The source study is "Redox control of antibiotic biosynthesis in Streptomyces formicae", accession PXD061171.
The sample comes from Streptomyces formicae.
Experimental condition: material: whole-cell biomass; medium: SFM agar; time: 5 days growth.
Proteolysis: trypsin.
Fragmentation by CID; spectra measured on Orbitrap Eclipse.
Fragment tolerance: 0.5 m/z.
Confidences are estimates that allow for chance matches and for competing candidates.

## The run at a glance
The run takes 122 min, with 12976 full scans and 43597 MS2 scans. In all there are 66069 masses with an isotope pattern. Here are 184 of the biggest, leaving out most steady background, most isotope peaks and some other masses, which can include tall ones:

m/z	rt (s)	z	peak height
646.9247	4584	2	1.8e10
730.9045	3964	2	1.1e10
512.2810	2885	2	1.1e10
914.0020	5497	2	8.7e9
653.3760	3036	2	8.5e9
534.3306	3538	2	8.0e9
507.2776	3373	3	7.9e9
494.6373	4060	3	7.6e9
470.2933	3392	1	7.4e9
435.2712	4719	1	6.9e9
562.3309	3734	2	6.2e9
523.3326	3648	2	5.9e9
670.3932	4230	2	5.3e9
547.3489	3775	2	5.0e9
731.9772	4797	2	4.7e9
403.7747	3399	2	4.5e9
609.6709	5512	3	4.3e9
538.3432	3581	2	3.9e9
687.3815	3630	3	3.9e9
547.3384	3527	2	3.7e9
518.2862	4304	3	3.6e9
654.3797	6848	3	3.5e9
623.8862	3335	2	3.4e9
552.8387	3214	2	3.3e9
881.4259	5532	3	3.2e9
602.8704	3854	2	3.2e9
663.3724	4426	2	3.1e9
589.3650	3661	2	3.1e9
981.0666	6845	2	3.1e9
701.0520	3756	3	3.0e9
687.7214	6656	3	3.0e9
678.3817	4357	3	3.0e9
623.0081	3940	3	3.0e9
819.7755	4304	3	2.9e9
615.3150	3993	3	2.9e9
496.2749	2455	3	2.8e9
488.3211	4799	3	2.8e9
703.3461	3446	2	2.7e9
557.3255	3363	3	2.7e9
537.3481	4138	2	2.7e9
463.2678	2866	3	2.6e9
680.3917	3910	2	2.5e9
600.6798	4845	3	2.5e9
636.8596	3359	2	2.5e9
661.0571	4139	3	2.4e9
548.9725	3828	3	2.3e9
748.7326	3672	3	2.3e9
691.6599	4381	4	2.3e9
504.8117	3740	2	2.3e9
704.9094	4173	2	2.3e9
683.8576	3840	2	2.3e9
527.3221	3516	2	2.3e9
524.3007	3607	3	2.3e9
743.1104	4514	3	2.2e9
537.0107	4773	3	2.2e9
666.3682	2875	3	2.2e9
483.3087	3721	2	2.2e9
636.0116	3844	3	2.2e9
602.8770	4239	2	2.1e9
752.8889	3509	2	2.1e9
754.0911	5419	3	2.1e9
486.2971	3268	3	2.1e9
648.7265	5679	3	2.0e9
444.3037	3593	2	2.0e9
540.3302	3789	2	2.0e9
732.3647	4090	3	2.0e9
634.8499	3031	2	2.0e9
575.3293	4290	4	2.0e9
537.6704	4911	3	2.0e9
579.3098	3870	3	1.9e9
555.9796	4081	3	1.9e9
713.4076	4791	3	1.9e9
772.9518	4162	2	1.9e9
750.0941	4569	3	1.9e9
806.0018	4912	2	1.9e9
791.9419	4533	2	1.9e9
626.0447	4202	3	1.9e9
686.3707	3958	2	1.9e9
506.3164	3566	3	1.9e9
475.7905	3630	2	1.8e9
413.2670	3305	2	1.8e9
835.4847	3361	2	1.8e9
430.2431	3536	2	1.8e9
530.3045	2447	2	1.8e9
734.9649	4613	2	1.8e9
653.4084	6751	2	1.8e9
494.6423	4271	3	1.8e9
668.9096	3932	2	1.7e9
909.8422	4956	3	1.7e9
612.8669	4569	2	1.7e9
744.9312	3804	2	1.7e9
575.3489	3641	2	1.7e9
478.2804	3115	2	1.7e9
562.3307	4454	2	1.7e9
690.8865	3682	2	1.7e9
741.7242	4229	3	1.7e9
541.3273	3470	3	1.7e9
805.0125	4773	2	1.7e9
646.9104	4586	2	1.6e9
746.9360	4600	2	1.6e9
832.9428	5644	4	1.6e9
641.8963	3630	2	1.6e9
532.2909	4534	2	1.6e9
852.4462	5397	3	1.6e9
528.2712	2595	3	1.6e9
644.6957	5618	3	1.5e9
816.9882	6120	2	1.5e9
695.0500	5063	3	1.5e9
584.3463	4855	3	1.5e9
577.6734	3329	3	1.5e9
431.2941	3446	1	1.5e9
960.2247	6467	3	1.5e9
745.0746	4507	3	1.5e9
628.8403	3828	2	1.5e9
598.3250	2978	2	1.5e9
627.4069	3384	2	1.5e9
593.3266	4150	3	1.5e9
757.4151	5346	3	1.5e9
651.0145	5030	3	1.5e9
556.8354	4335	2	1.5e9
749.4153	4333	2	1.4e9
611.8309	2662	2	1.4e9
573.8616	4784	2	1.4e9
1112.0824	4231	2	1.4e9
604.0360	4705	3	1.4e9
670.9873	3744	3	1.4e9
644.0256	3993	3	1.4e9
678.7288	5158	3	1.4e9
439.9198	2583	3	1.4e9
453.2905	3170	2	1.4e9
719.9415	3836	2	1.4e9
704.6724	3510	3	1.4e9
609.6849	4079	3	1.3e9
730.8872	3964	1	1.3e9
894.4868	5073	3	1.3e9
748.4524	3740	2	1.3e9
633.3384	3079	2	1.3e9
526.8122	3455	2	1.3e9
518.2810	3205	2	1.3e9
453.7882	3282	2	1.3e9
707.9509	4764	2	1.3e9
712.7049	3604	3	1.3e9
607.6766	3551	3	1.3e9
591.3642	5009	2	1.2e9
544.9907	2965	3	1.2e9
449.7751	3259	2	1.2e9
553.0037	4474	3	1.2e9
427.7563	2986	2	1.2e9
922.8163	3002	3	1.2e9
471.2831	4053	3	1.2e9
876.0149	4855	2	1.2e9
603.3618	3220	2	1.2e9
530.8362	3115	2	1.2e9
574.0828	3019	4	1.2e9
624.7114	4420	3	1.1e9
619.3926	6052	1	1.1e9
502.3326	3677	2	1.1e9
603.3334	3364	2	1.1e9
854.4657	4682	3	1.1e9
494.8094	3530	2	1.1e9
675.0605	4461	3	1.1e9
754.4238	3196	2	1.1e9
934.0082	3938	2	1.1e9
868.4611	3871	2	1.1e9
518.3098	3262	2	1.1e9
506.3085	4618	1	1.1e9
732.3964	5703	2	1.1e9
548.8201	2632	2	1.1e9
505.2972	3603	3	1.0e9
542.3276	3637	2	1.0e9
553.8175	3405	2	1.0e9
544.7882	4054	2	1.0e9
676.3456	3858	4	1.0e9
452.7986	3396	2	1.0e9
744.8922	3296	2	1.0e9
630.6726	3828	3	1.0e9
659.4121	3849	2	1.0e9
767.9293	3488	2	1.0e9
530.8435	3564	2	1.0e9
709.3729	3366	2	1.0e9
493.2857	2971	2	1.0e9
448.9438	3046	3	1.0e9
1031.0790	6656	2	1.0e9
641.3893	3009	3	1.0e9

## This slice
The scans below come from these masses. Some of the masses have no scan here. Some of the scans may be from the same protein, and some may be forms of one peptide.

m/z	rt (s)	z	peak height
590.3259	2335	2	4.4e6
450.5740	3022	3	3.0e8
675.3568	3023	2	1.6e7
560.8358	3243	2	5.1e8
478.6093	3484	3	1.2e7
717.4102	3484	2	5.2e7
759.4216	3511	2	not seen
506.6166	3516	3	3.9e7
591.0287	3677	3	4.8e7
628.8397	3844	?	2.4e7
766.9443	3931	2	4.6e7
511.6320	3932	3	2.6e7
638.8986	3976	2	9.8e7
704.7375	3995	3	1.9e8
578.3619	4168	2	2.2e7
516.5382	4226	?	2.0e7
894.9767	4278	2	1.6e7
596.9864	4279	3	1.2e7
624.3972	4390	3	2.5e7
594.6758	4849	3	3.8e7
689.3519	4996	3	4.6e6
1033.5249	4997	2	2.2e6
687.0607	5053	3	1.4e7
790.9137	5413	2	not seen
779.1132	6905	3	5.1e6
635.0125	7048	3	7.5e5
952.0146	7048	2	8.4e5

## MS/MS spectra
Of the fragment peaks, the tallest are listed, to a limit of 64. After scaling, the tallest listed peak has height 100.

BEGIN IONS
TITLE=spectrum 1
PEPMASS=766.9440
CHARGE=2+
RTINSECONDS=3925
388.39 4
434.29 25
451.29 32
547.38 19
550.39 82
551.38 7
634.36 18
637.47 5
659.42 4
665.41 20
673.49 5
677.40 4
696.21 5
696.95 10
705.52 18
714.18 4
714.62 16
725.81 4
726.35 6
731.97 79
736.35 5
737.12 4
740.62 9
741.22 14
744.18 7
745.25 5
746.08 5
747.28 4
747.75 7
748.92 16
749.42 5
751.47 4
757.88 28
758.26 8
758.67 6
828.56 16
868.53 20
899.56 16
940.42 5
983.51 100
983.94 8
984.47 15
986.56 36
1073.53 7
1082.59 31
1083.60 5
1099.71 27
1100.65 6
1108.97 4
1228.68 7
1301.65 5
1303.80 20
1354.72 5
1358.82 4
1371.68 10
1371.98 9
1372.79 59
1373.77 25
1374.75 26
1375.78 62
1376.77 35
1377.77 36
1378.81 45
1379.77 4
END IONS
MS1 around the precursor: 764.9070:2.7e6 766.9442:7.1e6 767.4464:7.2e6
Peak annotations: 434.29 (b1), 451.29 (y1), 547.38 (b2), 550.39 (y2), 551.38 (y2+i), 634.36 (b3), 665.41 (y3), 677.40 (a4), 705.52 (b4), 757.88 (prec-18^2), 828.56 (y4), 868.53 (b5), 899.56 (y5), 983.51 (b6), 986.56 (y6), 1082.59 (b7), 1083.60 (b7+i), 1099.71 (y7), 1100.65 (y7+i)
Best hit: [TMTpro]-ELSAYDVK[TMTpro] (firm, 99%)

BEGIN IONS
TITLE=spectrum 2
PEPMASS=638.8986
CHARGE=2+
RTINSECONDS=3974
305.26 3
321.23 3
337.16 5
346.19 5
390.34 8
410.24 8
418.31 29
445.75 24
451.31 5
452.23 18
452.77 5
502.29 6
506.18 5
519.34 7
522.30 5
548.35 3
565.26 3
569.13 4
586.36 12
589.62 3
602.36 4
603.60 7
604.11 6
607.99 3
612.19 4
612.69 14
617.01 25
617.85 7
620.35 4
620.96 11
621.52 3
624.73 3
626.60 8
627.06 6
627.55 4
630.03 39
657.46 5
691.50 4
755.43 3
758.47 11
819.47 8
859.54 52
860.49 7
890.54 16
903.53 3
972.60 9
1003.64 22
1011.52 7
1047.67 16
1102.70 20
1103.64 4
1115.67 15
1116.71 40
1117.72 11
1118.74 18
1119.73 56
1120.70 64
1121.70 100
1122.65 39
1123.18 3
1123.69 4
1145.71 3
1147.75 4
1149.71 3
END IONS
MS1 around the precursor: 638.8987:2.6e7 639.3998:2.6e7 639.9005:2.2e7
Peak annotations: 390.34 (a1), 418.31 (b1), 519.34 (b2), 586.36 (y5), 602.36 (b3-18), 620.35 (b3), 630.03 (prec-18^2), 657.46 (y6), 691.50 (b4), 758.47 (y7), 819.47 (b5), 859.54 (y8), 860.49 (y8+i), 890.54 (b6), 1003.64 (b7), 1102.70 (b8), 1103.64 (b8+i)
Best hit: [TMTpro]-LTTAQALVR (firm, 99%)

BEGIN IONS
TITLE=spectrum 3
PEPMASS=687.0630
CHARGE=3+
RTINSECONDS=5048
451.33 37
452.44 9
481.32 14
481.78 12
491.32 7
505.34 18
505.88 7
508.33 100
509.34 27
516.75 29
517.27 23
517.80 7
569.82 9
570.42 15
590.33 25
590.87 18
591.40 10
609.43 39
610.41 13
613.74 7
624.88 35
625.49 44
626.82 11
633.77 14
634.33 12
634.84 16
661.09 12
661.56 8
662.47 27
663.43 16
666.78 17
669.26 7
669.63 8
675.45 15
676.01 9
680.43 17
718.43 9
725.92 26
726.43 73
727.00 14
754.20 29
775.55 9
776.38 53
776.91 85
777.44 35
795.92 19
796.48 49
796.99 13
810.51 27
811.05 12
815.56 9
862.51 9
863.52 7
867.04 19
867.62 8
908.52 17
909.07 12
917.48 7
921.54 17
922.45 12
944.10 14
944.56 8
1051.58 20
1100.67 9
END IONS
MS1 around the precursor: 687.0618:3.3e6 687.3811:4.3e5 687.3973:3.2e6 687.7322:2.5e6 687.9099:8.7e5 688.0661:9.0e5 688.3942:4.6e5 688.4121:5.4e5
Peak annotations: 451.33 (y1), 452.44 (y1+i), 481.32 (b7^2), 491.32 (y2-17), 508.33 (y2), 509.34 (y2+i), 516.75 (b8^2), 590.33 (b9^2 or y9-18^2), 609.43 (y3), 610.41 (y3+i), 624.88 (b10-18^2), 633.77 (b10^2), 662.47 (y4-18), 680.43 (y4), 725.92 (b12^2), 775.55 (y5-18), 776.91 (b13^2), 862.51 (b6)
Best hit: [TMTpro]-SGGNEIVAFSLATGK[TMTpro] (good, 90%)

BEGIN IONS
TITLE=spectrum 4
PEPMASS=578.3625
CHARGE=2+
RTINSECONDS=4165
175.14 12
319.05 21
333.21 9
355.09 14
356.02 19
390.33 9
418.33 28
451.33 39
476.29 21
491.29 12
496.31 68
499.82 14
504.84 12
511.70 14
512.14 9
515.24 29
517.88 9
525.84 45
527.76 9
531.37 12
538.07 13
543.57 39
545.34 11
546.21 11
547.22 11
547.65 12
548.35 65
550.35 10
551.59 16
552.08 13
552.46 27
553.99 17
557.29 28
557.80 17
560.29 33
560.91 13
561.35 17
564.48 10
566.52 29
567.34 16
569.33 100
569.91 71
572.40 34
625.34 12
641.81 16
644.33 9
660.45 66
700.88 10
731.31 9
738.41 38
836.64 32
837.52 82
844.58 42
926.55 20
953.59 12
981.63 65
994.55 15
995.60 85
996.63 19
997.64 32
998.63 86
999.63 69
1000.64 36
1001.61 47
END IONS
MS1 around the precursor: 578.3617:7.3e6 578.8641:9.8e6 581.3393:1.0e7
Peak annotations: 175.14 (y1), 390.33 (a1), 418.33 (b1), 496.31 (y4), 531.37 (b2), 569.33 (prec-18^2), 625.34 (y5), 660.45 (b3), 738.41 (y6), 844.58 (b5), 953.59 (a6), 981.63 (b6)
Best hit: [TMTpro]-LLEALHR (good, 95%)

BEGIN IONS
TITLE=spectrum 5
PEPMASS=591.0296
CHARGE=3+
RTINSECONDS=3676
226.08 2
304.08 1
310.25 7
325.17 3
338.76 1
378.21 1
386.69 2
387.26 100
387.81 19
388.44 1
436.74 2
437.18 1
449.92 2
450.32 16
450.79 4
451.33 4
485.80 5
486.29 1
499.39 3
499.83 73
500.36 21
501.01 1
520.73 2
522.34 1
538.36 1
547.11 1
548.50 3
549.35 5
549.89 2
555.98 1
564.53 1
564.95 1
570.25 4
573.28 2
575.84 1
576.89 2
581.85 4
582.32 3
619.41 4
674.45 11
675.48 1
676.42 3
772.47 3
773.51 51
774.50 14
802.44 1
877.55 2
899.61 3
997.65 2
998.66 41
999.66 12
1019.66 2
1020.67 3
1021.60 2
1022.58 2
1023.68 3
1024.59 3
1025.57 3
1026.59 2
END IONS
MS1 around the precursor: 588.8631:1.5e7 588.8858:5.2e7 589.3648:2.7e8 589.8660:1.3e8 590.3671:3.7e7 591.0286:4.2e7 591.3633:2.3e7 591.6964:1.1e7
Peak annotations: 310.25 (y3^2), 387.26 (y5^2), 450.32 (b6^2), 499.83 (b7^2), 548.50 (b8^2), 549.35 (y8^2), 576.89 (b9^2), 619.41 (y3), 674.45 (b4), 675.48 (b4+i), 676.42 (y4), 773.51 (y5), 774.50 (y5+i), 899.61 (b6), 998.66 (b7), 999.66 (b7+i)
Best hit: [TMTpro]-LAGQPQVPGPAK[TMTpro] (firm, 99%)

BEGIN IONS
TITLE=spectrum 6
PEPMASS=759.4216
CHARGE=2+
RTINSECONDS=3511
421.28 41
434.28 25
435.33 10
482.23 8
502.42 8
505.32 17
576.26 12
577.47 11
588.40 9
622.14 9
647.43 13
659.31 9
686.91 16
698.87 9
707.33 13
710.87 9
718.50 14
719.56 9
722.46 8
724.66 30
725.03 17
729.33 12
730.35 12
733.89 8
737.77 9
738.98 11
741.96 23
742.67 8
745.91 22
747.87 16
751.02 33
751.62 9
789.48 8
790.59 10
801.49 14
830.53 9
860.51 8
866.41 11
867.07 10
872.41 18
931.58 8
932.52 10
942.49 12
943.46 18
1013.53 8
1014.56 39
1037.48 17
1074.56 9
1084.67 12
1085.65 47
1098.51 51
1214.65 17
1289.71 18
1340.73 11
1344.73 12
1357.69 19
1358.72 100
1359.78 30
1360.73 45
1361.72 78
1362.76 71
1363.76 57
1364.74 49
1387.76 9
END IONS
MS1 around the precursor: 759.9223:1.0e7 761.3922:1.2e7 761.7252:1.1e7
Peak annotations: 434.28 (b1), 505.32 (b2), 576.26 (b3), 647.43 (b4), 718.50 (b5), 729.33 (y8), 789.48 (b6), 860.51 (b7), 931.58 (b8), 942.49 (y11), 1013.53 (y12), 1084.67 (y13)
Best hit: [TMTpro]-EAAAAAAAAAQAAR (good, 90%)

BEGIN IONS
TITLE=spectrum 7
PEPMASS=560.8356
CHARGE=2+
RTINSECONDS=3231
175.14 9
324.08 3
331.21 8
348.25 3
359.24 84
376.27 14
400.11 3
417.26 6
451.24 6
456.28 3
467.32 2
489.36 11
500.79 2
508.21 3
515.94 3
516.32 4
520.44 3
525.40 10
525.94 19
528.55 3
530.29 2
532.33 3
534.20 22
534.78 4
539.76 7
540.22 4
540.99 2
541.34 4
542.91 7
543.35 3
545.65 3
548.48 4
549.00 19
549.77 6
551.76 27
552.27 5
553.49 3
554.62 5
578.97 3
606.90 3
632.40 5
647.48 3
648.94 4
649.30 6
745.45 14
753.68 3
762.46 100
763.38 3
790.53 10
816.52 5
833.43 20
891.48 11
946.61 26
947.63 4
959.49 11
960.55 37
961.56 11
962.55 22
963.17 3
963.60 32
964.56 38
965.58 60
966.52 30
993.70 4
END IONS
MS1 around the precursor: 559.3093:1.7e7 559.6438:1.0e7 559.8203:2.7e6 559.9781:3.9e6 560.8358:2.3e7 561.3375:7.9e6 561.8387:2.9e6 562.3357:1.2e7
Peak annotations: 175.14 (y1), 348.25 (a1), 359.24 (y3), 376.27 (b1), 456.28 (y4-18), 489.36 (b2), 532.33 (a3), 551.76 (prec-18^2), 632.40 (y6), 647.48 (b4), 745.45 (y7), 762.46 (b5), 763.38 (b5+i), 833.43 (b6), 946.61 (b7), 947.63 (b7+i)
Best hit: [TMTpro]-ALASDAIR (good, 95%)

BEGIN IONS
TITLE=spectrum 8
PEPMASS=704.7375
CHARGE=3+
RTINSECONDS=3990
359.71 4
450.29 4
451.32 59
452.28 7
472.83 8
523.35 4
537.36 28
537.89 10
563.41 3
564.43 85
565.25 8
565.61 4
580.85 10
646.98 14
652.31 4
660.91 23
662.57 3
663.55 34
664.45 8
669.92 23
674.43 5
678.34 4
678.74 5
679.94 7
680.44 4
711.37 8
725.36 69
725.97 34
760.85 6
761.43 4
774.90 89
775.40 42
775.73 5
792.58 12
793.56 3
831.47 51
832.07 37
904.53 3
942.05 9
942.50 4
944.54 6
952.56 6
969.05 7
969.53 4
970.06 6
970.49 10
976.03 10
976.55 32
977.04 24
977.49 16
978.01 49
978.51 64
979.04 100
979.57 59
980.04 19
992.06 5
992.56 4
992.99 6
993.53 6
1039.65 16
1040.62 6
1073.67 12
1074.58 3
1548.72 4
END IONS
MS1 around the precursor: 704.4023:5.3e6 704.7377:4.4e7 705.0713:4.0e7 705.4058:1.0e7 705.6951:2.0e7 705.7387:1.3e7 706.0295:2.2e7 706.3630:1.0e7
Peak annotations: 359.71 (b3^2), 451.32 (y1), 452.28 (y1+i), 472.83 (b5^2), 537.36 (b6^2), 564.43 (y2), 565.25 (y2+i), 580.85 (b7^2), 660.91 (b8^2), 663.55 (y3), 664.45 (y3+i), 725.36 (b9^2), 774.90 (b10^2), 792.58 (y4), 793.56 (y4+i), 831.47 (b11^2 or b4), 944.54 (b5), 952.56 (y5), 1039.65 (y6), 1040.62 (y6+i), 1073.67 (b6), 1074.58 (b6+i), 1548.72 (b10)
Best hit: [TMTpro]-RQELLESC[Carbamidomethyl]EVLK[TMTpro] (firm, 99%)

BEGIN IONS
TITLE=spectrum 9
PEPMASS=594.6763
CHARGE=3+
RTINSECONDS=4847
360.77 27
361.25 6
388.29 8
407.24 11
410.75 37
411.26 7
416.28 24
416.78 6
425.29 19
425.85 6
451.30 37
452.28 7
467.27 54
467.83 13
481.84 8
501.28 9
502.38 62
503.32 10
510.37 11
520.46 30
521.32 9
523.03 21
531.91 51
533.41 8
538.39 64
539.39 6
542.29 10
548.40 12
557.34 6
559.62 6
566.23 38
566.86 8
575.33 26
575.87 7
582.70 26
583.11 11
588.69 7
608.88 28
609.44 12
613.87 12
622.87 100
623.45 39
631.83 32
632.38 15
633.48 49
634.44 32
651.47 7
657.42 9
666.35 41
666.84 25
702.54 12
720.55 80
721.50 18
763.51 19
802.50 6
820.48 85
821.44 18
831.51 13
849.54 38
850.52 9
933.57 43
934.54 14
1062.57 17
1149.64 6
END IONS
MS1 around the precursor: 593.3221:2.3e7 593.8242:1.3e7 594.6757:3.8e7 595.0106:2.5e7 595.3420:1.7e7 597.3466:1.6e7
Peak annotations: none
Best hit: unidentified

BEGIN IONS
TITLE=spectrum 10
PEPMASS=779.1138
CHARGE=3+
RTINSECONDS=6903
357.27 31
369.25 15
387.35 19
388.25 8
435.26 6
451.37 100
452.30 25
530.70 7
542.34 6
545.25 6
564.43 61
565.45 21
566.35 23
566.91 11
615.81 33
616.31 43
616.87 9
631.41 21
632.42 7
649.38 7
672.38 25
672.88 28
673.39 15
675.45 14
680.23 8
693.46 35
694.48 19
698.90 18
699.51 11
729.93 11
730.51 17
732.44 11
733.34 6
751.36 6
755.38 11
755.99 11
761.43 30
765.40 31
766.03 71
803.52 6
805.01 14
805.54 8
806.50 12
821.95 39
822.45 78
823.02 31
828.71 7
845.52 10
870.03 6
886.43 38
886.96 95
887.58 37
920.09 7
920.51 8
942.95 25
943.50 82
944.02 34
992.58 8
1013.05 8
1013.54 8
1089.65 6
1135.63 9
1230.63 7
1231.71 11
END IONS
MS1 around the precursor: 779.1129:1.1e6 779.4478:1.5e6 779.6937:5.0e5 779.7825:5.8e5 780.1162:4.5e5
Peak annotations: 451.37 (y1), 452.30 (y1+i), 564.43 (y2), 565.45 (y2+i), 566.35 (b8^2), 616.31 (b9^2), 672.38 (b10^2), 675.45 (y3-18), 693.46 (y3), 694.48 (y3+i), 761.43 (b4), 765.40 (b12^2), 806.50 (y4), 821.95 (b13^2), 886.96 (b14^2), 943.50 (b15^2), 992.58 (y6), 1230.63 (b9)
Best hit: [TMTpro]-TPEEVAEAVLDALELK[TMTpro] (firm, 99%)

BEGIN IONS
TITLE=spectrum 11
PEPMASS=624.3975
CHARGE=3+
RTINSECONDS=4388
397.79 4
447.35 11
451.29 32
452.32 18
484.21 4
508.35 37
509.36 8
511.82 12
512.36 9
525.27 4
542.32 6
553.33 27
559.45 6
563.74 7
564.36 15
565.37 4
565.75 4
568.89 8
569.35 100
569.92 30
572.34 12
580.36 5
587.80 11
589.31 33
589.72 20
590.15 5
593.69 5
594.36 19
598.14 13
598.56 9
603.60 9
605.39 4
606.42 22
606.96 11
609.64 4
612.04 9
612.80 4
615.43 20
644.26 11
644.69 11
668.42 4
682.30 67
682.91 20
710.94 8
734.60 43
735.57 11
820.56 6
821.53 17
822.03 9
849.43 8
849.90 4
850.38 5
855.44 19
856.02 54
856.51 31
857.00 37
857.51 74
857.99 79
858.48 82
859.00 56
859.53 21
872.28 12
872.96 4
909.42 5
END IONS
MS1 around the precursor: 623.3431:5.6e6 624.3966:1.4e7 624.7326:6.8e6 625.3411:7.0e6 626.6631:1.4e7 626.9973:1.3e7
Peak annotations: 397.79 (b2^2), 447.35 (b3^2), 451.29 (y1), 508.35 (y2), 509.36 (y2+i), 511.82 (b4^2), 569.35 (b5^2), 682.30 (b7^2), 710.94 (b8^2), 734.60 (y4), 735.57 (y4+i), 849.43 (y5)
Best hit: [TMTpro]-GK[TMTpro]VEDLLGK[TMTpro] (firm, 98%)

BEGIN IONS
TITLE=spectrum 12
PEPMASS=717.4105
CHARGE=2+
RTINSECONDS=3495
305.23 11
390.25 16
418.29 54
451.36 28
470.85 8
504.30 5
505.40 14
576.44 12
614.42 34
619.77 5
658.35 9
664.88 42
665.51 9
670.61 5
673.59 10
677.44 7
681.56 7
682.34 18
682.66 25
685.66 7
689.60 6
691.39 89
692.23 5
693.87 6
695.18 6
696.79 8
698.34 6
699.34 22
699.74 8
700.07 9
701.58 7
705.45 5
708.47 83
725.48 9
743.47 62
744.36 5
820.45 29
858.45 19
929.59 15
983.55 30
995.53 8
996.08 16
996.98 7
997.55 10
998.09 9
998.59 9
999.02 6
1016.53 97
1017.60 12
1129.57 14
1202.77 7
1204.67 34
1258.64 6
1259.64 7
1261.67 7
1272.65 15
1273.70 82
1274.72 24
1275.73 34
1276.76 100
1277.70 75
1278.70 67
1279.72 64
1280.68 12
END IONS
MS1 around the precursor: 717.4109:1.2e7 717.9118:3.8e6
Peak annotations: 390.25 (a1), 418.29 (b1), 451.36 (y1), 505.40 (b2), 576.44 (b3), 614.42 (y2), 691.39 (b4), 692.23 (b4+i), 708.47 (prec-18^2), 725.48 (y3-18), 743.47 (y3), 744.36 (y3+i), 820.45 (b5), 858.45 (y4), 929.59 (y5), 983.55 (b6), 1016.53 (y6), 1017.60 (y6+i)
Best hit: [TMTpro]-ISADEYK[TMTpro] (firm, 99%)

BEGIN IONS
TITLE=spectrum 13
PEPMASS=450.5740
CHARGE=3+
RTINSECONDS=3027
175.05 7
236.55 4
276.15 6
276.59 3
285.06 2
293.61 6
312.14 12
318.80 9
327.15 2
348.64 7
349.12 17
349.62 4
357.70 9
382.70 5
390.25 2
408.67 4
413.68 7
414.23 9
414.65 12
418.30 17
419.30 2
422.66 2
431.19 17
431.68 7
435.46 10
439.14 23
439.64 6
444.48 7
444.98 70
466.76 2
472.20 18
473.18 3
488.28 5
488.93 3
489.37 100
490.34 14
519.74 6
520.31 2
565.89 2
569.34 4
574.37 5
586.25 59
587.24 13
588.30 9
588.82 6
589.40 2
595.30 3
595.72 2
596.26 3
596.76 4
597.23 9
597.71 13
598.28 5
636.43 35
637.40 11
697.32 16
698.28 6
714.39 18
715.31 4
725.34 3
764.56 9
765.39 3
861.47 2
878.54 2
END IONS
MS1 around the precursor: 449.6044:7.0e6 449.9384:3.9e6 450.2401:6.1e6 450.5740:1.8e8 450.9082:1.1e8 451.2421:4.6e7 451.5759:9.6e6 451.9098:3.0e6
Peak annotations: 175.05 (y1), 293.61 (y4^2), 312.14 (y2), 318.80 (b3^2), 357.70 (y5^2), 382.70 (b4^2), 390.25 (a1), 418.30 (b1), 419.30 (b1+i), 431.19 (y6^2), 444.98 (prec-18^3), 466.76 (y7^2), 472.20 (y3), 473.18 (y3+i), 489.37 (b2), 490.34 (b2+i), 519.74 (b6^2), 586.25 (y4), 587.24 (y4+i), 636.43 (b3), 637.40 (b3+i), 697.32 (y5-17), 698.28 (y5-17+i), 714.39 (y5), 715.31 (y5+i), 764.56 (b4), 765.39 (b4+i), 878.54 (b5)
Best hit: [TMTpro]-LAFQNC[Carbamidomethyl]HR (firm, 99%)

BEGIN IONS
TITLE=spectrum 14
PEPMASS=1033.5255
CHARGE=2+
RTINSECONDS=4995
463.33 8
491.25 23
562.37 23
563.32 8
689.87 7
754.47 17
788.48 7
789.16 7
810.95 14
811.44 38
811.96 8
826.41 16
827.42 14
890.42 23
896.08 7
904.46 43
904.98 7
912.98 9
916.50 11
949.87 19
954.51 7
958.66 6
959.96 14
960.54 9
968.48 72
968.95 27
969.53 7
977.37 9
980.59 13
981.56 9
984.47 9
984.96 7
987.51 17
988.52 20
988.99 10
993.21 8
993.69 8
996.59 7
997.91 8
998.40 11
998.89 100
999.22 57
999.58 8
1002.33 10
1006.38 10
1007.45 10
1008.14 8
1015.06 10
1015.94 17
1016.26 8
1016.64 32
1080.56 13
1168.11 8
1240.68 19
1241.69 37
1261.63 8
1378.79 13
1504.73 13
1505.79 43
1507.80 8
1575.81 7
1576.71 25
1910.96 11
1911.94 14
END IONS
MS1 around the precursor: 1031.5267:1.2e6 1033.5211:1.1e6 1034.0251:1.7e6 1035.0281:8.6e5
Peak annotations: 463.33 (a1), 491.25 (b1), 562.37 (b2), 563.32 (b2+i), 788.48 (b4), 810.95 (b12^2), 826.41 (y6), 916.50 (b5), 987.51 (b6), 1240.68 (b9), 1261.63 (y11-17), 1504.73 (y13), 1575.81 (y14)
Best hit: [TMTpro]-WAPEQAGPVHENWQL (good, 85%)

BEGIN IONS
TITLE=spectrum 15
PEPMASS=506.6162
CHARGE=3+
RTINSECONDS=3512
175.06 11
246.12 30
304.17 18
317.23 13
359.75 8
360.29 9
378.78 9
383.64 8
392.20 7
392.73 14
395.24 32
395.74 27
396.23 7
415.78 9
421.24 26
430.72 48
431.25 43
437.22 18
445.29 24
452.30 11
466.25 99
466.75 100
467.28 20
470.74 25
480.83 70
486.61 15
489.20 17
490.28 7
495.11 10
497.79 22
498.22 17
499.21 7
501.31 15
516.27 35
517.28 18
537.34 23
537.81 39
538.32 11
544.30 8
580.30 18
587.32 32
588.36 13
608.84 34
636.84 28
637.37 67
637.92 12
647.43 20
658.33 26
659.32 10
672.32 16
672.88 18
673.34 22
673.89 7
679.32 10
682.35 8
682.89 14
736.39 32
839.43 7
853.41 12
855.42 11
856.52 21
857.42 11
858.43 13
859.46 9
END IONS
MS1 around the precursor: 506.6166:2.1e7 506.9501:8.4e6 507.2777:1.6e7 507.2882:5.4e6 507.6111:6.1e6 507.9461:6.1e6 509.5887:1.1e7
Peak annotations: 175.06 (y1), 246.12 (y2), 317.23 (y3), 359.75 (b5^2), 395.24 (b6^2), 430.72 (b7^2), 445.29 (y4), 466.75 (b8^2), 516.27 (y5), 537.34 (b10^2), 587.32 (y6), 588.36 (y6+i), 636.84 (b12^2), 647.43 (b4), 658.33 (y7), 659.32 (y7+i), 672.32 (b13^2)
Best hit: [TMTpro]-EAAAAAAAAAQAAR (good, 90%)

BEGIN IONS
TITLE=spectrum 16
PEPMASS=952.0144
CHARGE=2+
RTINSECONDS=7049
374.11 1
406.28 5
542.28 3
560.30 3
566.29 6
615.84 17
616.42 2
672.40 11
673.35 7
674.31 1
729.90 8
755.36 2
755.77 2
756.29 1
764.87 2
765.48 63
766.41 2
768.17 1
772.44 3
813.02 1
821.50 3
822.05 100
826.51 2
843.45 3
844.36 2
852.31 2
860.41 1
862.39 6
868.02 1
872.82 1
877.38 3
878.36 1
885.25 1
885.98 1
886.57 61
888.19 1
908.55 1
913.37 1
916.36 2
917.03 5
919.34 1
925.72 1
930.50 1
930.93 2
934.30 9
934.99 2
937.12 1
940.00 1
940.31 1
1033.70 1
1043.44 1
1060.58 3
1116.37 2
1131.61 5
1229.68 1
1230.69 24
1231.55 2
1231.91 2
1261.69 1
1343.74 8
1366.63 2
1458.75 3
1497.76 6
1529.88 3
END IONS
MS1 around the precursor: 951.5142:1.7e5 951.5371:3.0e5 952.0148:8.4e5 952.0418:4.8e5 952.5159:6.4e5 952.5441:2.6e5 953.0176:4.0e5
Peak annotations: 406.28 (b1), 542.28 (y5-18), 560.30 (y5), 673.35 (y6), 674.31 (y6+i), 772.44 (y7), 843.45 (y8), 1060.58 (b7), 1131.61 (b8), 1230.69 (b9), 1231.55 (b9+i), 1343.74 (b10), 1458.75 (b11), 1497.76 (y14), 1529.88 (b12)
Best hit: [TMTpro]-TPEEVAEAVLDALEL (good, 90%)

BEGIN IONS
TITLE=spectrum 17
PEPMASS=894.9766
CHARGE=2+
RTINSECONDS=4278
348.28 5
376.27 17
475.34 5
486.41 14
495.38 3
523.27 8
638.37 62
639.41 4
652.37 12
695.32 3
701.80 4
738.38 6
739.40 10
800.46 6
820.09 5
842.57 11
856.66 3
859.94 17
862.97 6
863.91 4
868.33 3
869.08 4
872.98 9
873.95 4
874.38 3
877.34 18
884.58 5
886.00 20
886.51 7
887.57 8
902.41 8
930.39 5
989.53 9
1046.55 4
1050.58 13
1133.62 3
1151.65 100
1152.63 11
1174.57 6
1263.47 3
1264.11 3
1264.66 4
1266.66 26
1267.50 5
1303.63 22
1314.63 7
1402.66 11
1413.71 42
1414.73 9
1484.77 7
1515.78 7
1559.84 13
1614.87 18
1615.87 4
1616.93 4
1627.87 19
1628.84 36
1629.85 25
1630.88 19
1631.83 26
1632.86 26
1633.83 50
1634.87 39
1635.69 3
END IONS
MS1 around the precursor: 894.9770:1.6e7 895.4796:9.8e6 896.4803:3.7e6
Peak annotations: 348.28 (a1), 376.27 (b1), 486.41 (y4), 495.38 (a2), 523.27 (b2), 638.37 (b3), 639.41 (b3+i), 739.40 (b4), 800.46 (y7), 884.58 (b5-18), 886.00 (prec-18^2), 887.57 (y8), 902.41 (b5), 989.53 (b6), 1046.55 (b7), 1050.58 (y9), 1133.62 (y10-18), 1151.65 (y10), 1152.63 (y10+i), 1174.57 (b8), 1266.66 (y11), 1267.50 (y11+i), 1303.63 (b9), 1402.66 (b10), 1413.71 (y12), 1414.73 (y12+i), 1515.78 (b11), 1614.87 (b12), 1615.87 (b12+i)
Best hit: [TMTpro]-AFDTYSGQEVLVR (firm, 99%)

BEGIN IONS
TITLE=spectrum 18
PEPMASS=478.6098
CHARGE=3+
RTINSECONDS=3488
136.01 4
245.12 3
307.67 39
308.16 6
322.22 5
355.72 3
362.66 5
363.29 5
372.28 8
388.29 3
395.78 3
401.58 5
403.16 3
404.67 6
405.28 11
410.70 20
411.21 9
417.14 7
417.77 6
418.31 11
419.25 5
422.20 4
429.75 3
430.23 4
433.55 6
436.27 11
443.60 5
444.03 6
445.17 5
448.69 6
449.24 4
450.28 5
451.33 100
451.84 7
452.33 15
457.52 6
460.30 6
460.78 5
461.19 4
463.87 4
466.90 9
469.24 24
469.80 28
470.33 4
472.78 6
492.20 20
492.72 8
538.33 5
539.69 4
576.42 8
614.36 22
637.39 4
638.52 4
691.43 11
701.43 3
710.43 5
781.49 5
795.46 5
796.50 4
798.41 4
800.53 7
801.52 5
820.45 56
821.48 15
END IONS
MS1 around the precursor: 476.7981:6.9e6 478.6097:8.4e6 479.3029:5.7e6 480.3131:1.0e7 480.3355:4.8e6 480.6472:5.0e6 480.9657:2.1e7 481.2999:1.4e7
The same neutral mass as scan 12, at another charge and at about the same time. The peaks in common include that scan's b1, b3, b4, b5, y1 and y2.
Peak annotations: 136.01 (immonium Y), 307.67 (y2^2), 372.28 (y3^2), 410.70 (b5^2), 418.31 (b1), 429.75 (y4^2), 451.33 (y1), 492.20 (b6^2), 576.42 (b3), 614.36 (y2), 691.43 (b4), 820.45 (b5), 821.48 (b5+i)
Best hit: [TMTpro]-ISADEYK[TMTpro] (good, 95%)

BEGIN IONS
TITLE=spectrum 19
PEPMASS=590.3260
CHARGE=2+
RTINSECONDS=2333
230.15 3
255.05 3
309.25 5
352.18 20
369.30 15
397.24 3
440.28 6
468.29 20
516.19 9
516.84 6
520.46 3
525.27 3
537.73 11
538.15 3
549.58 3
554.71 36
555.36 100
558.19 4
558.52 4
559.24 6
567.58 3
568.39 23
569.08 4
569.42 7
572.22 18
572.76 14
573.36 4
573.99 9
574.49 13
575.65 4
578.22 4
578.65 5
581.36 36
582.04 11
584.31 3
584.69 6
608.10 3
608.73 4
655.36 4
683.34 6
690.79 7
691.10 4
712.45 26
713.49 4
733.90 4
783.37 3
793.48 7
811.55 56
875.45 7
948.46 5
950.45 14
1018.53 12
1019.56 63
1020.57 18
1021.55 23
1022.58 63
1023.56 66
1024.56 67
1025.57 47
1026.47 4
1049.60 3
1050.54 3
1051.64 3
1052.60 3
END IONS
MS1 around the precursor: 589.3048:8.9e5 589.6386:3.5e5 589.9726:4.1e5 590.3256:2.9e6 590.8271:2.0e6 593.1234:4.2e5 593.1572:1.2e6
Peak annotations: 352.18 (y3-17), 369.30 (y3), 440.28 (a1), 468.29 (b1), 525.27 (b2), 581.36 (prec-18^2), 683.34 (b4), 712.45 (y7), 713.49 (y7+i), 793.48 (b5-18), 811.55 (b5)
Best hit: [TMTpro]-YGGTQPPR (firm, 98%)

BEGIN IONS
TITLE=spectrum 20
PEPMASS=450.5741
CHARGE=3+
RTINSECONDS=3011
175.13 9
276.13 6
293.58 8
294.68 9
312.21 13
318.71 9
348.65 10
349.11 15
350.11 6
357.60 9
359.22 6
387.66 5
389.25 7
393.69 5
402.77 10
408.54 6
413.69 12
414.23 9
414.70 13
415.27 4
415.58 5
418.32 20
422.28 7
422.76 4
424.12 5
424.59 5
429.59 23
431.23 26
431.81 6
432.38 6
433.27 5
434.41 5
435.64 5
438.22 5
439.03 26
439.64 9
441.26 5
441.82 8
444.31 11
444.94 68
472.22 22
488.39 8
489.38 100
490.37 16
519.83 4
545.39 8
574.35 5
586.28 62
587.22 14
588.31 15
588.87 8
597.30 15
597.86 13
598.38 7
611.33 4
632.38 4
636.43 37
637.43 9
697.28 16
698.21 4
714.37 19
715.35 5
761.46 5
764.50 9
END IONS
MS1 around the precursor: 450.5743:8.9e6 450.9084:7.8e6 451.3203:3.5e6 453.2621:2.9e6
Same precursor as scan 13 and at about the same time. Recurring here: scan 13's b4, b6^2, y1, y2, y3, y4, y5 and y5^2.
Peak annotations: 175.13 (y1), 312.21 (y2), 357.60 (y5^2), 418.32 (b1), 444.94 (prec-18^3), 472.22 (y3), 489.38 (b2), 490.37 (b2+i), 519.83 (b6^2), 586.28 (y4), 587.22 (y4+i), 588.31 (b7^2), 636.43 (b3), 637.43 (b3+i), 697.28 (y5-17), 698.21 (y5-17+i), 714.37 (y5), 715.35 (y5+i), 764.50 (b4)
Best hit: [TMTpro]-LAFQNC[Carbamidomethyl]HR (firm, 99%)

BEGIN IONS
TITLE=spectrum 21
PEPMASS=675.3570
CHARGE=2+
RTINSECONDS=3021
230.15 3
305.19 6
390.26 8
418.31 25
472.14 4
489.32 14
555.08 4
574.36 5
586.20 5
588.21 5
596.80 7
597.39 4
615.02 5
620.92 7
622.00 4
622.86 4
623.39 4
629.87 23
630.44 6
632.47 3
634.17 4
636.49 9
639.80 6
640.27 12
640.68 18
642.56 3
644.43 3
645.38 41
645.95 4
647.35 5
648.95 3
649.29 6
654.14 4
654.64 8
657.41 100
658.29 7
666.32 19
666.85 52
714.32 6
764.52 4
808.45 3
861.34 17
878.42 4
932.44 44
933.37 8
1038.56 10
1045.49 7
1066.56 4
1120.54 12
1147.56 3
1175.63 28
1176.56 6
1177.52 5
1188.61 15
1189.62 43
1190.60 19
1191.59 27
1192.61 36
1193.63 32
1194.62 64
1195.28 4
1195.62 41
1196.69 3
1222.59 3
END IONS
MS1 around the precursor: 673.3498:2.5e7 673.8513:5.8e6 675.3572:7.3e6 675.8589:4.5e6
The same neutral mass as scan 13, in a different charge state and at about the same time. The peaks in common include scan 13's b1, b2, b3, b4, b5, y3, y4 and y5.
Peak annotations: 390.26 (a1), 418.31 (b1), 472.14 (y3), 489.32 (b2), 586.20 (y4), 636.49 (b3), 666.85 (prec-18^2), 714.32 (y5), 764.52 (b4), 861.34 (y6), 878.42 (b5), 932.44 (y7), 933.37 (y7+i), 1038.56 (b6), 1175.63 (b7), 1176.56 (b7+i)
Best hit: [TMTpro]-LAFQNC[Carbamidomethyl]HR (firm, 99%)

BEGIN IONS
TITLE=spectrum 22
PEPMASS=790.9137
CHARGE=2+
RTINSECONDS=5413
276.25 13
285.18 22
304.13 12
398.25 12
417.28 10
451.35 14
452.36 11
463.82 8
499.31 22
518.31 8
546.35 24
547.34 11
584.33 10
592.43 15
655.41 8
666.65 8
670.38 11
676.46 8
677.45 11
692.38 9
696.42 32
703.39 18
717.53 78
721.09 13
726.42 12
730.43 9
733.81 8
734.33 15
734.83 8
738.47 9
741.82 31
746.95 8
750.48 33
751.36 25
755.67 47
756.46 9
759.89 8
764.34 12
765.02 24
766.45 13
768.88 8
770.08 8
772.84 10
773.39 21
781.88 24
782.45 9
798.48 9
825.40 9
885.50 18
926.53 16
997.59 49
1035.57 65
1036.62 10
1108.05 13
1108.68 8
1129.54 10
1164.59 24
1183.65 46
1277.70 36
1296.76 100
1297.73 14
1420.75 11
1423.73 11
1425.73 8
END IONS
Peak annotations: 285.18 (y2), 398.25 (y3), 452.36 (b1), 584.33 (y4), 655.41 (y5), 670.38 (b3), 717.53 (b9^2), 781.88 (prec-18^2), 798.48 (b4), 926.53 (b5), 997.59 (b6), 1129.54 (y9), 1183.65 (b7), 1296.76 (b8), 1297.73 (b8+i)
Best hit: [TMTpro]-FAFQQAWLHE (firm, 99%)

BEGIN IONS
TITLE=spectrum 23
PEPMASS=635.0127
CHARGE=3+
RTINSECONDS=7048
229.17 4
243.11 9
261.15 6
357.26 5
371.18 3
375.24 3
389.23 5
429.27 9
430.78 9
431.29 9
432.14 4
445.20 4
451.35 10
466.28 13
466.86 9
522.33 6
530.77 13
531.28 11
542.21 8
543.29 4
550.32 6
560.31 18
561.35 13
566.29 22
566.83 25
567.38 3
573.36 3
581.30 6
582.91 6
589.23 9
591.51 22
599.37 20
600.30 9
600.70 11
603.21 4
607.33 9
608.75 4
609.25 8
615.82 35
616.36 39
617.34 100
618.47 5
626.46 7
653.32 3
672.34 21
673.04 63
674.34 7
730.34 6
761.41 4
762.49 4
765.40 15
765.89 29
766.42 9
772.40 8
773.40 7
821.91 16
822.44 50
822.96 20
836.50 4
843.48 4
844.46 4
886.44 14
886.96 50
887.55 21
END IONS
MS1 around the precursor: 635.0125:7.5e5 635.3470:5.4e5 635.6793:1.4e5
The same neutral mass as scan 16, in a different charge state and at about the same time. The peaks in common include that scan's y5, y7 and y8.
Peak annotations: 243.11 (y2-18), 261.15 (y2), 445.20 (y4), 530.77 (b7^2), 542.21 (y5-18), 560.31 (y5), 566.29 (b8^2), 615.82 (b9^2), 672.34 (b10^2), 761.41 (b4), 765.89 (b12^2), 772.40 (y7), 822.44 (b13^2), 843.48 (y8), 886.96 (b14^2)
Best hit: [TMTpro]-TPEEVAEAVLDALEL (good, 90%)

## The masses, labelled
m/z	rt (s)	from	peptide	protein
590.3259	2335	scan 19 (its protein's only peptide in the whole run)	[TMTpro]-YGGTQPPR	L-carnitine dehydratase/bile acid-inducible protein F (A0A291Q2P2) (rests on one peptide)
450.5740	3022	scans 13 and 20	[TMTpro]-LAFQNC[Carbamidomethyl]HR	Uncharacterized protein (A0ABY3WFL0)
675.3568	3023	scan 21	[TMTpro]-LAFQNC[Carbamidomethyl]HR	Uncharacterized protein (A0ABY3WFL0)
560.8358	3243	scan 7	[TMTpro]-ALASDAIR	Uncharacterized protein (A0ABY3WFL0)
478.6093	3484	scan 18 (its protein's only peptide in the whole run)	[TMTpro]-ISADEYK[TMTpro]	Cytochrome bc1 complex Rieske iron-sulfur subunit (A0A291Q583) (rests on one peptide)
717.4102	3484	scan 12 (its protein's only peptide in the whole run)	[TMTpro]-ISADEYK[TMTpro]	Cytochrome bc1 complex Rieske iron-sulfur subunit (A0A291Q583) (rests on one peptide)
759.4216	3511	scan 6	[TMTpro]-EAAAAAAAAAQAAR	CHAD domain-containing protein (A0A291QBJ0)
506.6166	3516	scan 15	[TMTpro]-EAAAAAAAAAQAAR	CHAD domain-containing protein (A0A291QBJ0)
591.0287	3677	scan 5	[TMTpro]-LAGQPQVPGPAK[TMTpro]	CHAD domain-containing protein (A0A291QBJ0)
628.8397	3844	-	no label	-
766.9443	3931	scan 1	[TMTpro]-ELSAYDVK[TMTpro]	Pyrrolo-quinoline quinone repeat domain-containing protein (A0A291QA89)
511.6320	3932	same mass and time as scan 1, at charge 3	[TMTpro]-ELSAYDVK[TMTpro]	Pyrrolo-quinoline quinone repeat domain-containing protein (A0A291QA89)
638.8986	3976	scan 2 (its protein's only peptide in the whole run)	[TMTpro]-LTTAQALVR	Epi-inositol hydrolase (A0A291Q849) (rests on one peptide)
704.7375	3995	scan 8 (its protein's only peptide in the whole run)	[TMTpro]-RQELLESC[Carbamidomethyl]EVLK[TMTpro]	N-acetyl-1-D-myo-inosityl-2-amino-2-deoxy-alpha-D-glucopyranoside deacetylase MshB (A0A291QCS7) (rests on one peptide)
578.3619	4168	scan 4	[TMTpro]-LLEALHR	CHAD domain-containing protein (A0A291QBJ0)
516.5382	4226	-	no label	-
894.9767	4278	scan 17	[TMTpro]-AFDTYSGQEVLVR	Protein kinase domain-containing protein (A0A291QDU4)
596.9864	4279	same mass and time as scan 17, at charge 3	[TMTpro]-AFDTYSGQEVLVR	Protein kinase domain-containing protein (A0A291QDU4)
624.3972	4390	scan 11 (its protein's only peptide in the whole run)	[TMTpro]-GK[TMTpro]VEDLLGK[TMTpro]	Aerobic glycerol-3-phosphate dehydrogenase (A0A291Q4E6) (rests on one peptide)
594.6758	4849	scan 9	no label	-
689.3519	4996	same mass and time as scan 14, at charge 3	[TMTpro]-WAPEQAGPVHENWQL	Protein kinase domain-containing protein (A0A291QDU4)
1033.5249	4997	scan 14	[TMTpro]-WAPEQAGPVHENWQL	Protein kinase domain-containing protein (A0A291QDU4)
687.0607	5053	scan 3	[TMTpro]-SGGNEIVAFSLATGK[TMTpro]	Pyrrolo-quinoline quinone repeat domain-containing protein (A0A291QA89)
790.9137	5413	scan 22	[TMTpro]-FAFQQAWLHE	CHAD domain-containing protein (A0A291QBJ0)
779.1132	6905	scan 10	[TMTpro]-TPEEVAEAVLDALELK[TMTpro]	aroK
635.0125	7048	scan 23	[TMTpro]-TPEEVAEAVLDALEL	aroK
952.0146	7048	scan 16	[TMTpro]-TPEEVAEAVLDALEL	aroK

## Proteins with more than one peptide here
- Scans 1 and 3: 2 peptides of Pyrrolo-quinoline quinone repeat domain-containing protein (KY5_3346c, A0A291QA89). These scans cover residues 234-241 and 480-494 of its 593 residues.
- Scans 4, 5, 6, 15 and 22: 4 peptides of CHAD domain-containing protein (KY5_3807, A0A291QBJ0). These scans cover residues 113-131, 324-337 and 365-374 of its 379 residues.
- Scans 7, 13, 20 and 21: 2 peptides of Uncharacterized protein (J4032_07300, A0ABY3WFL0). These scans cover residues 71-78 and 89-96 of its 130 residues.
- Scans 10, 16 and 23: 2 peptides of Shikimate kinase (aroK, A0A291Q472). These scans cover residues 154-169 of its 171 residues.
- Scans 14 and 17: 2 peptides of Protein kinase domain-containing protein (KY5_4863, A0A291QDU4). These scans cover residues 30-42 and 447-461 of its 889 residues.